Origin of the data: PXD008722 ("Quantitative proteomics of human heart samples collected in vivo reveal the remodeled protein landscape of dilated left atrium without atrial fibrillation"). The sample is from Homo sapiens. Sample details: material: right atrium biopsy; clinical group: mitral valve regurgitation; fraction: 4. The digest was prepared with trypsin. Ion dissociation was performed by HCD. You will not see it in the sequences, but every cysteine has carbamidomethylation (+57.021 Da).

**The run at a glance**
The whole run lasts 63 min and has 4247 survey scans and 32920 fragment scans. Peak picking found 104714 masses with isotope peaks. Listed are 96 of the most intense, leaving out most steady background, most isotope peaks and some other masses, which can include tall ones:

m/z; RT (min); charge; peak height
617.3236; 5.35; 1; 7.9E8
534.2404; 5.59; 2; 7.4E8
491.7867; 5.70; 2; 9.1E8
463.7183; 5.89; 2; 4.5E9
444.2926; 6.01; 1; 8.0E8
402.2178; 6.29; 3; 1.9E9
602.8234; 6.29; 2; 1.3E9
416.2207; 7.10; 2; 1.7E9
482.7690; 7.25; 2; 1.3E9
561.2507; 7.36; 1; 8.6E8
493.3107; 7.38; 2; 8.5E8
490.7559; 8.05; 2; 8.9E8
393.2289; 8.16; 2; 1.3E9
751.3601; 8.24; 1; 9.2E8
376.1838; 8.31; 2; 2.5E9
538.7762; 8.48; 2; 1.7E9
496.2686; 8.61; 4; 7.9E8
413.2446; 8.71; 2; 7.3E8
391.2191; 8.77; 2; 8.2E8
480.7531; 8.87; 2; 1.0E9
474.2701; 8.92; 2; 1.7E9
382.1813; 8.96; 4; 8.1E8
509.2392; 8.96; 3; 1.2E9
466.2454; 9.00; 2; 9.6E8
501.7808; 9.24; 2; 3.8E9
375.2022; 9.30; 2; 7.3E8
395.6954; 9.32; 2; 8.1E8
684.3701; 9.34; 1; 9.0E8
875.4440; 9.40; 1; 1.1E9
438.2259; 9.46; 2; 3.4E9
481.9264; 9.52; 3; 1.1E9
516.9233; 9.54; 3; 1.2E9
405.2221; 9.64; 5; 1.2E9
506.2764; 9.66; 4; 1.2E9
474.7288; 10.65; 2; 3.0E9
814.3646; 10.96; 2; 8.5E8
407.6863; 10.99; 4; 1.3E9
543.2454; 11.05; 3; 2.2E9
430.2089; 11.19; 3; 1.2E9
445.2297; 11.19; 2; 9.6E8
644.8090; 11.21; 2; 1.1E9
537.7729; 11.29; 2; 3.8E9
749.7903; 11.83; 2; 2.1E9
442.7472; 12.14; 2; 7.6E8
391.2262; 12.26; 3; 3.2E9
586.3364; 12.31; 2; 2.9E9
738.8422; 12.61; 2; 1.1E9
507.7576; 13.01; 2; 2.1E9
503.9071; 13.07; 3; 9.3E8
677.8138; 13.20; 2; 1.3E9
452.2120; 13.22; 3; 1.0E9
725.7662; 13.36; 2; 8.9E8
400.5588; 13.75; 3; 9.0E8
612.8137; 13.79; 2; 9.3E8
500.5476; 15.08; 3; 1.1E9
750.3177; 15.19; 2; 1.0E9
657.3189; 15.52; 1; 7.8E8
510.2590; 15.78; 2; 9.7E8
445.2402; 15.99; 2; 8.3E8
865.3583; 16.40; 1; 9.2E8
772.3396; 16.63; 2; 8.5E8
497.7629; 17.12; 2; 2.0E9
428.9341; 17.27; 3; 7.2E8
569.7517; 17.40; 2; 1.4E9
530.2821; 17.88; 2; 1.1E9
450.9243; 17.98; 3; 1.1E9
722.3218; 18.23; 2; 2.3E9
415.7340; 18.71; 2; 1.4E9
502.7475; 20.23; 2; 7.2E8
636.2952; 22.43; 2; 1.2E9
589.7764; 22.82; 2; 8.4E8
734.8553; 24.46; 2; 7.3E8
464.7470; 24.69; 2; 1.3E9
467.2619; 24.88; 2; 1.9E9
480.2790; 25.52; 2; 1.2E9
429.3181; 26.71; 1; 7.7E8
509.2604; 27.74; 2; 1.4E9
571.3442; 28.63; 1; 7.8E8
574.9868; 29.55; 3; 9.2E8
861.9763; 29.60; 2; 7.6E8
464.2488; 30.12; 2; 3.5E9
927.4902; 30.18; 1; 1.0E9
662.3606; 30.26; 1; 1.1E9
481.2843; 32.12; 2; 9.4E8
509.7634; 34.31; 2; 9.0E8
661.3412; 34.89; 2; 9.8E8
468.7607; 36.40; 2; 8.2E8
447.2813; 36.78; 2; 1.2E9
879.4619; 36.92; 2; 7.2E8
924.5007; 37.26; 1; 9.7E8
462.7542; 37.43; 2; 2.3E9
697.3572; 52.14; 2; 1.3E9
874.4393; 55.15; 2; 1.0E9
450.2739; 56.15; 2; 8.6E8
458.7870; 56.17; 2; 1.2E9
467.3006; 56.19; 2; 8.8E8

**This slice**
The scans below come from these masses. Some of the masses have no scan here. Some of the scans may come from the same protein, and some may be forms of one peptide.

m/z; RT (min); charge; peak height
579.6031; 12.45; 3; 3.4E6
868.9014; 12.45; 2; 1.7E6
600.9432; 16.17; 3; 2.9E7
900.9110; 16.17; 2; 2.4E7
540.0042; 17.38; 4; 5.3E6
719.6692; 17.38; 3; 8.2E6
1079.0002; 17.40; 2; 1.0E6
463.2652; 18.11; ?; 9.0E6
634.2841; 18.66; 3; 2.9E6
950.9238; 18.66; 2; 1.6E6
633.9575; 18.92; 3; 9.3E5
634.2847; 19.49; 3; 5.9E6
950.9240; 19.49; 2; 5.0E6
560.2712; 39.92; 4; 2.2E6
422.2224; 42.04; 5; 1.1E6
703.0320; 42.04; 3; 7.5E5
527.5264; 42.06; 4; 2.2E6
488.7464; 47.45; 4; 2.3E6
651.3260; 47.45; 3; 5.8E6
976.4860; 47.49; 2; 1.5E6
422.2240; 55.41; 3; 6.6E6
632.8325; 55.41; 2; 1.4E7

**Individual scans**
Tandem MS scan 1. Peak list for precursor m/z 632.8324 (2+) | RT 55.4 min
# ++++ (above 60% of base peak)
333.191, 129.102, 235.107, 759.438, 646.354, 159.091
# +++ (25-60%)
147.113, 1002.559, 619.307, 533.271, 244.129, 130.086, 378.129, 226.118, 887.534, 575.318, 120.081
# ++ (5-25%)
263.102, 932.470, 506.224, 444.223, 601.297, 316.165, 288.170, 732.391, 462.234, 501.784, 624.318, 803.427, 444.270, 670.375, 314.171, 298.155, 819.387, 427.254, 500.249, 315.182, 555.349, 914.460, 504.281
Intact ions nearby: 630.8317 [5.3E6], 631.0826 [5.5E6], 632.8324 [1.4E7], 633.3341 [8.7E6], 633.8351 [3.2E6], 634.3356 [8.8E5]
Top candidate: N(+0.98)FDKILAEWK - very strong
Protein: Myosin-6 (MYH6, P13533) (or a close relative)
Peak labels:
imm(F): 120.08
y1-H2O: 129.10
y1-NH3: 130.09
y1: 147.11
imm(W): 159.09
a2: 235.11
DK internal: 244.13
b2: 263.10
LAE internal: 314.17
y2-H2O: 315.18
y2-NH3: 316.17
y2: 333.19
b3: 378.13
ILAE internal: 427.25
y3-H2O: 444.22
y7++: 444.27
y3: 462.23
LAEW internal: 500.25
y8++: 501.78
FDKI internal: 504.28
b4: 506.22
y4: 533.27
y9++: 575.32
b5-H2O: 601.30
b5: 619.31
precursor-NH3++: 624.32
y5: 646.35
b6: 732.39
y6: 759.44
b7: 803.43
y7: 887.53
b8-H2O: 914.46
b8: 932.47
y8: 1002.56

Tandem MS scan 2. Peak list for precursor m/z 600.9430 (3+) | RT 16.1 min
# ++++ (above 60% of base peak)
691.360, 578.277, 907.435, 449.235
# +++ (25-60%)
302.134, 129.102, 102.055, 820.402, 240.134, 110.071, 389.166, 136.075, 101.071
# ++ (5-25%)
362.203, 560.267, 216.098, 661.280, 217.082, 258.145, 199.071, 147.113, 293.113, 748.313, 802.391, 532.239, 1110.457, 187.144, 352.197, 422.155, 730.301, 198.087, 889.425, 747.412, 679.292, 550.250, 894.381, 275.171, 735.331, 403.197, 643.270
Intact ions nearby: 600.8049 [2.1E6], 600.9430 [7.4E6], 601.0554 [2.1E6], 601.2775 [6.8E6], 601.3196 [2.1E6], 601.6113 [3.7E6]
Top candidate: Q(+0.98)KYEESQSELESSQK - very strong
Protein: Myosin-6 (MYH6, P13533) (or a close relative)
Peak labels:
imm(Q): 101.07
a1: 102.06
y1-H2O: 129.10
imm(Y): 136.08
y1: 147.11
SQ-H2O internal: 198.09
ES-H2O internal: 199.07
SQ internal: 216.10
ES internal: 217.08
b2-H2O: 240.13
b2: 258.15
y2: 275.17
YE internal: 293.11
y3: 362.20
b3-H2O: 403.20
YEE internal: 422.16
y4: 449.24
b4-H2O: 532.24
b4: 550.25
y5-H2O: 560.27
y5: 578.28
b5-H2O: 661.28
b5: 679.29
y6: 691.36
b6-H2O: 748.31
y7-H2O: 802.39
y7: 820.40
y8-H2O: 889.43
b7: 894.38
y8: 907.44
b9: 1110.46

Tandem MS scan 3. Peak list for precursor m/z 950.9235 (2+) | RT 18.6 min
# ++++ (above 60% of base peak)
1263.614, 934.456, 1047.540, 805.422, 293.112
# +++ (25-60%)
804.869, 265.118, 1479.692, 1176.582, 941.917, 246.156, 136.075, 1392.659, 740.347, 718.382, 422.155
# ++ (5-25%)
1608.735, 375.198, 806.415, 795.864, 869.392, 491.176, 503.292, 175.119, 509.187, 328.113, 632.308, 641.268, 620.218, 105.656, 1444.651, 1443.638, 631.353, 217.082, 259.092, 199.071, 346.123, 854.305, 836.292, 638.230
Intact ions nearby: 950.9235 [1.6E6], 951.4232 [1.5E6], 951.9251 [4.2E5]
Top candidate: YEESQ(+0.98)SELESSQKEAR - very strong
Protein: Myosin-6 (MYH6, P13533) (or a close relative)
Peak labels:
imm(Y): 136.08
y1: 175.12
ES-H2O internal: 199.07
ES internal: 217.08
y2: 246.16
EE internal: 259.09
a2: 265.12
b2: 293.11
EES-H2O internal: 328.11
EES internal: 346.12
y3: 375.20
b3: 422.16
b4-H2O: 491.18
y4: 503.29
b4: 509.19
b5-H2O: 620.22
y5: 631.35
y11++: 632.31
b5: 638.23
y6: 718.38
y13++: 740.35
y14-H2O++: 795.86
y14++: 804.87
y7: 805.42
b7-H2O: 836.29
b7: 854.31
y15++: 869.39
y8: 934.46
precursor-H2O++: 941.92
y9: 1047.54
y10: 1176.58
y11: 1263.61
y12: 1392.66
y13: 1479.69
y14: 1608.74

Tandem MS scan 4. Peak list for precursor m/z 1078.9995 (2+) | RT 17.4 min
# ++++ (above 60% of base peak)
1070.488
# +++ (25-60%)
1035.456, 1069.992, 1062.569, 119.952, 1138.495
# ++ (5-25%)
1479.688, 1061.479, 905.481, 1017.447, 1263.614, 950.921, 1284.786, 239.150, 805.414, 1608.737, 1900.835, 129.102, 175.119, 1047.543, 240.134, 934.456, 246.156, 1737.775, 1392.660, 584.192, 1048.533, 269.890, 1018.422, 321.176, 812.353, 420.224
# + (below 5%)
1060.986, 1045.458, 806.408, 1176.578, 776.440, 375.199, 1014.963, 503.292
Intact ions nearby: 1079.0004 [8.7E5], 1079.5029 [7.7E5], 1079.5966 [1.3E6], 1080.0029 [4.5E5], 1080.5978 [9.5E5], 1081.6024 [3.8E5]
Relative to scan 3, this peptide measures about 256.15 Da heavier. Shared peaks include scan 3's y7, y8, y9, y10, y11, y12, y13 and y14.
Top candidate: QKYEESQ(+0.98)SELESSQKEAR - very strong
Protein: Myosin-6 (MYH6, P13533) (or a close relative)
Peak labels:
y1: 175.12
b2-H2O: 239.15
b2-NH3: 240.13
y2: 246.16
y3: 375.20
b3: 420.22
y4: 503.29
y7: 805.41
y8: 934.46
y16++: 950.92
y17++: 1014.96
y9: 1047.54
precursor-H2O++: 1069.99
precursor-NH3++: 1070.49
y10: 1176.58
y11: 1263.61
y12: 1392.66
y13: 1479.69
y14: 1608.74
y15: 1737.78
y16: 1900.84

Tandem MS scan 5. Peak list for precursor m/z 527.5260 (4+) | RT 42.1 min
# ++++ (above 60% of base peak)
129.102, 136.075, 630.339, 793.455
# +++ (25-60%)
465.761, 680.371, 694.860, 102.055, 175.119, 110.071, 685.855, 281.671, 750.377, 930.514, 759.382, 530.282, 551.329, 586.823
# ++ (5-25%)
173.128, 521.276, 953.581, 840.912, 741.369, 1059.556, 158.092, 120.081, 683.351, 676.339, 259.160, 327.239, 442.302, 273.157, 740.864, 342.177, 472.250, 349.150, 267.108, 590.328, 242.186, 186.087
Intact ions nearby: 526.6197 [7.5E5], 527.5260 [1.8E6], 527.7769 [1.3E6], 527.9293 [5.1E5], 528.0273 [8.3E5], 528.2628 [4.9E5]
Top candidate: LKNAYEESLEHLETFKR - very strong
Protein: Myosin-6 (MYH6, P13533) (or a close relative)
Peak labels:
imm(E): 102.06
imm(H): 110.07
imm(F): 120.08
imm(Y): 136.08
y1-NH3: 158.09
y1: 175.12
NA internal: 186.09
b2: 242.19
EH internal: 267.11
NAY internal: 349.15
y7++: 465.76
y8-H2O++: 521.28
y8++: 530.28
y4: 551.33
y9++: 586.82
b5: 590.33
y10++: 630.34
y5: 680.37
y11-H2O++: 685.86
y11++: 694.86
y12-H2O++: 750.38
y12++: 759.38
y6: 793.46
y13++: 840.91
y7: 930.51
y8: 1059.56

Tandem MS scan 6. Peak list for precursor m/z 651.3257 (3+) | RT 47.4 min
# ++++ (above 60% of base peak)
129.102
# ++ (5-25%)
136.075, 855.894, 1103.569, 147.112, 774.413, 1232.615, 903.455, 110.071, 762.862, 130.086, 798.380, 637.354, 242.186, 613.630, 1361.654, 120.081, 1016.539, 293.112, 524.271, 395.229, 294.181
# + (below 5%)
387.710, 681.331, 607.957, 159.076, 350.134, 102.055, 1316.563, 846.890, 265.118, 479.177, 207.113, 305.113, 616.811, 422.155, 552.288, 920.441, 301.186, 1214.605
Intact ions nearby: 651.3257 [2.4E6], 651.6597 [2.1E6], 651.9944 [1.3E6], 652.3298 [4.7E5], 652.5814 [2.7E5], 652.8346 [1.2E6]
Top candidate: LKN(+0.98)AYEESLEHLETFK - very strong
Protein: Myosin-6 (MYH6, P13533) (or a close relative)
Peak labels:
imm(E): 102.06
imm(H): 110.07
imm(F): 120.08
y1-H2O: 129.10
y1-NH3: 130.09
imm(Y): 136.08
y1: 147.11
b2: 242.19
YE-CO internal: 265.12
YE internal: 293.11
y2: 294.18
N(+0.98)AY internal: 350.13
y6++: 387.71
y3: 395.23
YEE internal: 422.16
N(+0.98)AYE internal: 479.18
y4: 524.27
y9++: 552.29
y15+++: 613.63
y10++: 616.81
y5: 637.35
y11++: 681.33
y12++: 762.86
y6: 774.41
y13++: 798.38
y14-H2O++: 846.89
y14++: 855.89
y7: 903.46
y8: 1016.54
y9: 1103.57
y10-H2O: 1214.61
y10: 1232.62
y11: 1361.65

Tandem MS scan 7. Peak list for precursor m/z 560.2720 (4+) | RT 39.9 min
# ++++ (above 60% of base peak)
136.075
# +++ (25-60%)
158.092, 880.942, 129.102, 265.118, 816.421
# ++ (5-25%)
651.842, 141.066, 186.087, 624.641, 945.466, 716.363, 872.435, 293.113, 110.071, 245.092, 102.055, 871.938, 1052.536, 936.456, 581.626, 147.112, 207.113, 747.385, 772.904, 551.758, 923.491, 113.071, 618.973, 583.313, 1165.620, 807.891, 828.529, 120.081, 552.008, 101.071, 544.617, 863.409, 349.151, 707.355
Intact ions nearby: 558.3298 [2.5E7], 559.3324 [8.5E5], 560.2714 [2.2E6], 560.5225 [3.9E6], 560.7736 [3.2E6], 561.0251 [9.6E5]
Top candidate: NAYEESLEHLETFKREN(+0.98)K - strong
Protein: Myosin-6 (MYH6, P13533) (or a close relative)
Peak labels:
imm(E): 102.06
imm(H): 110.07
imm(F): 120.08
y1-H2O: 129.10
imm(Y): 136.08
y1: 147.11
a2: 158.09
b2: 186.09
YE-CO internal: 265.12
YE internal: 293.11
b3: 349.15
y13+++: 544.62
y9++: 583.31
y10++: 651.84
y11-H2O++: 707.36
y11++: 716.36
y12++: 772.90
y13++: 816.42
y14-H2O++: 871.94
y14-NH3++: 872.44
y14++: 880.94
y7: 923.49
y15-H2O++: 936.46
y15++: 945.47
y8: 1052.54
y9: 1165.62

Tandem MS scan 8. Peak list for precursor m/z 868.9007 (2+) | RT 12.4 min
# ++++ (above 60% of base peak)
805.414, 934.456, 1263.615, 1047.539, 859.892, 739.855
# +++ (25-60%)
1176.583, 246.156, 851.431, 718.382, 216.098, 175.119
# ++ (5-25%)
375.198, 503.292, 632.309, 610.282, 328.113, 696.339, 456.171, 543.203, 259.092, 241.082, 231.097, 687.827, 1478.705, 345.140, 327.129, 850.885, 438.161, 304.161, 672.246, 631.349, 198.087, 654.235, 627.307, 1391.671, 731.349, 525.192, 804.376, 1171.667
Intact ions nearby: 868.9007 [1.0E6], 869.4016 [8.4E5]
Compared with scan 3, this peptide measures about 164.05 Da lighter. Shared peaks include scan 3's y5, y6, y7, y8, y9, y10, y11 and y11++.
Top candidate: EESQSELESSQKEAR - very strong
Protein: Myosin-6 (MYH6, P13533) (or a close relative)
Peak labels:
y1: 175.12
SQ-H2O internal: 198.09
SQ internal: 216.10
a2: 231.10
b2-H2O: 241.08
y2: 246.16
b2: 259.09
ESQ-H2O internal: 327.13
b3-H2O: 328.11
ESQ internal: 345.14
y3: 375.20
b4-H2O: 456.17
y4: 503.29
b5-H2O: 543.20
y5: 631.35
y11++: 632.31
b6-H2O: 672.25
y12-NH3++: 687.83
y12++: 696.34
y6: 718.38
y13-NH3++: 731.35
y13++: 739.86
y14++: 804.38
y7: 805.41
precursor-H2O++: 859.89
y8: 934.46
y9: 1047.54
y10: 1176.58
y11: 1263.62
y12: 1391.67
y13: 1478.71

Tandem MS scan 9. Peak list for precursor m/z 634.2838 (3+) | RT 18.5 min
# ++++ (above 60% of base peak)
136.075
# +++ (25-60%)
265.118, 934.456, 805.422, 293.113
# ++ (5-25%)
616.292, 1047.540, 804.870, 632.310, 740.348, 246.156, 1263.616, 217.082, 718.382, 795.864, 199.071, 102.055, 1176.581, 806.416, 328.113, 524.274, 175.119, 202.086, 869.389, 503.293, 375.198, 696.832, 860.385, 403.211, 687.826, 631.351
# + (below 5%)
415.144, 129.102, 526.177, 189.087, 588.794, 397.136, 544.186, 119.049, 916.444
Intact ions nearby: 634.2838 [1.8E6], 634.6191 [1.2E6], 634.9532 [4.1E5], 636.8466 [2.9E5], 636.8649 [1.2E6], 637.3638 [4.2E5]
The same neutral mass as scan 3, at another charge and at about the same time. The peaks in common include that scan's y8, y9, y10, y11, y11++, y13++, y14++ and y15++.
Top candidate: YEESQ(+0.98)SELESSQKEAR - very strong
Protein: Myosin-6 (MYH6, P13533) (or a close relative)
Peak labels:
imm(E): 102.06
imm(Y): 136.08
y1: 175.12
ES-CO internal: 189.09
ES-H2O internal: 199.07
ES internal: 217.08
y2: 246.16
a2: 265.12
b2: 293.11
y3: 375.20
y7++: 403.21
y4: 503.29
y9++: 524.27
y10++: 588.79
y5: 631.35
y11++: 632.31
y12-H2O++: 687.83
y12++: 696.83
y6: 718.38
y13++: 740.35
y14-H2O++: 795.86
y14++: 804.87
y7: 805.42
y15-H2O++: 860.39
y15++: 869.39
y8-H2O: 916.44
y8: 934.46
y9: 1047.54
y10: 1176.58
y11: 1263.62

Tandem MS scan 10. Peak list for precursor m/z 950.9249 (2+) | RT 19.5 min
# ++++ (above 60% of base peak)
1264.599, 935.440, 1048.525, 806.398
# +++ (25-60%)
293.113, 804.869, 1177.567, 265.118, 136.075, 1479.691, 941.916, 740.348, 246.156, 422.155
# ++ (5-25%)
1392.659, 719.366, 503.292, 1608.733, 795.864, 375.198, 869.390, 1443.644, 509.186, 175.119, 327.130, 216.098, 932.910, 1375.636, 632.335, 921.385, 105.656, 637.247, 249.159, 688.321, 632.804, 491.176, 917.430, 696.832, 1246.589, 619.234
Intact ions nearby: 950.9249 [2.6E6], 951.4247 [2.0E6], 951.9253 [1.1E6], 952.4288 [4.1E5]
The same precursor as scan 3. A modification may sit on another residue here, which would move the fragments between the two sites. The peaks in common include that scan's y3, y4, y12, y13, y13++, y14, y14++ and y15++.
Top candidate: YEESQSELESSQ(+0.98)KEAR - very strong
Protein: Myosin-6 (MYH6, P13533) (or a close relative)
Peak labels:
imm(Y): 136.08
y1: 175.12
SQ internal: 216.10
y2: 246.16
a2: 265.12
b2: 293.11
y3: 375.20
b3: 422.16
b4-H2O: 491.18
y4: 503.29
b4: 509.19
b5-H2O: 619.23
y5: 632.34
y11++: 632.80
b5: 637.25
y12-NH3++: 688.32
y12++: 696.83
y6: 719.37
y13++: 740.35
y14-H2O++: 795.86
y14++: 804.87
y7: 806.40
y15++: 869.39
y8-H2O: 917.43
y8: 935.44
precursor-H2O++: 941.92
y9: 1048.53
y10: 1177.57
y11-H2O: 1246.59
y11: 1264.60
y12-NH3: 1375.64
y12: 1392.66
y13: 1479.69
y14: 1608.73

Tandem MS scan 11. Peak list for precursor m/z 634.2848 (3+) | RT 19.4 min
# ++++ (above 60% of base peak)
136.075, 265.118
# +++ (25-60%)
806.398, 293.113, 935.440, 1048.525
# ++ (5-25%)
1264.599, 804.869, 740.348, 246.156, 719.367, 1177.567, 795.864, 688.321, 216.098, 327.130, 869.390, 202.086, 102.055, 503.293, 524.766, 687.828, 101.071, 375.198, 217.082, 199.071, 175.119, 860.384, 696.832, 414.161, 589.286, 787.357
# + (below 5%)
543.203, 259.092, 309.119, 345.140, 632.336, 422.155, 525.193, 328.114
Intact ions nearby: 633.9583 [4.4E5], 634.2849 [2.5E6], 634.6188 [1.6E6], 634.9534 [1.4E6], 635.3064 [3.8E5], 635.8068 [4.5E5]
The same neutral mass as scan 3, in a different charge state. A modification may sit on another residue here, which would move the fragments between the two sites. Shared peaks include scan 3's b3, y1, y2, y3, y4, y13++, y14++ and y15++.
Top candidate: YEESQSELESSQ(+0.98)KEAR - very strong
Protein: Myosin-6 (MYH6, P13533) (or a close relative)
Peak labels:
imm(Q): 101.07
imm(E): 102.06
imm(Y): 136.08
y1: 175.12
ES-H2O internal: 199.07
SQ internal: 216.10
ES internal: 217.08
y2: 246.16
EE internal: 259.09
a2: 265.12
b2: 293.11
ESQ-H2O internal: 327.13
ESQ internal: 345.14
y3: 375.20
b3: 422.16
y4: 503.29
y9++: 524.77
y10++: 589.29
y5: 632.34
y12-H2O++: 687.83
y12-NH3++: 688.32
y12++: 696.83
y6: 719.37
y13++: 740.35
y14-H2O++: 795.86
y14++: 804.87
y7: 806.40
y15-H2O++: 860.38
y15++: 869.39
y8: 935.44
y9: 1048.53
y10: 1177.57
y11: 1264.60

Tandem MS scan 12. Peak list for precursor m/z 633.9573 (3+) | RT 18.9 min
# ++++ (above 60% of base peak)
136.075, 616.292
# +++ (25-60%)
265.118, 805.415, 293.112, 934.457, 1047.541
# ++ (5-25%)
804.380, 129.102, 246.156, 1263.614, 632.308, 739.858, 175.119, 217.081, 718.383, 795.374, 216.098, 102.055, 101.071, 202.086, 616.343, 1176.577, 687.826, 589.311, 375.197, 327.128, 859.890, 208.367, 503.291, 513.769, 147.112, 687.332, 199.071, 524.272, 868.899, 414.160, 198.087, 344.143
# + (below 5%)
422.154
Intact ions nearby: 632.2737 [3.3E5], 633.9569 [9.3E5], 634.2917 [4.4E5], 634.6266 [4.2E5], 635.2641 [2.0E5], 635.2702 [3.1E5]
Against scan 9, the neutral mass is about 0.98 Da lighter. Shared peaks include scan 9's y6, y7, y8, y9, y9++, y10, y11 and y11++. Moved by the same mass, divided by the ion's charge: that scan's y13++ to 739.86, y14++ to 804.38, y15++ to 868.90.
Top candidate: YEESQSELESSQKEAR - very strong
Protein: Myosin-6 (MYH6, P13533) (or a close relative)
Peak labels:
imm(Q): 101.07
imm(E): 102.06
imm(Y): 136.08
y1: 175.12
SQ-H2O internal: 198.09
ES-H2O internal: 199.07
SQ internal: 216.10
ES internal: 217.08
y2: 246.16
a2: 265.12
b2: 293.11
y3: 375.20
b3: 422.15
y4: 503.29
y9++: 524.27
y11++: 632.31
y12-H2O++: 687.33
y12-NH3++: 687.83
y6: 718.38
y13++: 739.86
y14-H2O++: 795.37
y14++: 804.38
y7: 805.42
y15-H2O++: 859.89
y15++: 868.90
y8: 934.46
y9: 1047.54
y10: 1176.58
y11: 1263.61

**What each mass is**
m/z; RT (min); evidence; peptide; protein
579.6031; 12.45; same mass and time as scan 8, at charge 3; EESQSELESSQKEAR; MYH6 (or a close relative)
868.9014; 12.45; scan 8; EESQSELESSQKEAR; MYH6 (or a close relative)
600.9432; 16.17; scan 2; Q(+0.98)KYEESQSELESSQK; MYH6 (or a close relative)
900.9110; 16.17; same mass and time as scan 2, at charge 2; Q(+0.98)KYEESQSELESSQK; MYH6 (or a close relative)
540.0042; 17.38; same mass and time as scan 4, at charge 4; QKYEESQ(+0.98)SELESSQKEAR; MYH6 (or a close relative)
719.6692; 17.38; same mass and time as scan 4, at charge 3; QKYEESQ(+0.98)SELESSQKEAR; MYH6 (or a close relative)
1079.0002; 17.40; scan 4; QKYEESQ(+0.98)SELESSQKEAR; MYH6 (or a close relative)
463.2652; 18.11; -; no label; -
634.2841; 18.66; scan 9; YEESQ(+0.98)SELESSQKEAR; MYH6 (or a close relative)
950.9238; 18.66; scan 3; YEESQ(+0.98)SELESSQKEAR; MYH6 (or a close relative)
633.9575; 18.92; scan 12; YEESQSELESSQKEAR; MYH6 (or a close relative)
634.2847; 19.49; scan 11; YEESQSELESSQ(+0.98)KEAR; MYH6 (or a close relative)
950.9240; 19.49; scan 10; YEESQSELESSQ(+0.98)KEAR; MYH6 (or a close relative)
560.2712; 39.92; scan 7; NAYEESLEHLETFKREN(+0.98)K; MYH6 (or a close relative)
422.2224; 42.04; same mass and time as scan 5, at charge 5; LKNAYEESLEHLETFKR; MYH6 (or a close relative)
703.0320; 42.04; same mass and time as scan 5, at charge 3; LKNAYEESLEHLETFKR; MYH6 (or a close relative)
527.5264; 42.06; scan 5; LKNAYEESLEHLETFKR; MYH6 (or a close relative)
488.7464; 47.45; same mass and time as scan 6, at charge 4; LKN(+0.98)AYEESLEHLETFK; MYH6 (or a close relative)
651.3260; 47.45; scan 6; LKN(+0.98)AYEESLEHLETFK; MYH6 (or a close relative)
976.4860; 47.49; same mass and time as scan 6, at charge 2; LKN(+0.98)AYEESLEHLETFK; MYH6 (or a close relative)
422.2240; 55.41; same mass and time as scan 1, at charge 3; N(+0.98)FDKILAEWK; MYH6 (or a close relative)
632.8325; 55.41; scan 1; N(+0.98)FDKILAEWK; MYH6 (or a close relative)

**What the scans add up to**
- Scans 1, 2, 3, 4, 5, 6, 7, 8, 9, 10, 11 and 12: 8 peptides of Myosin-6 (MYH6, P13533). These scans cover residues 1450-1477 and 1486-1505 of its 1939 residues. Each could also come from a close relative.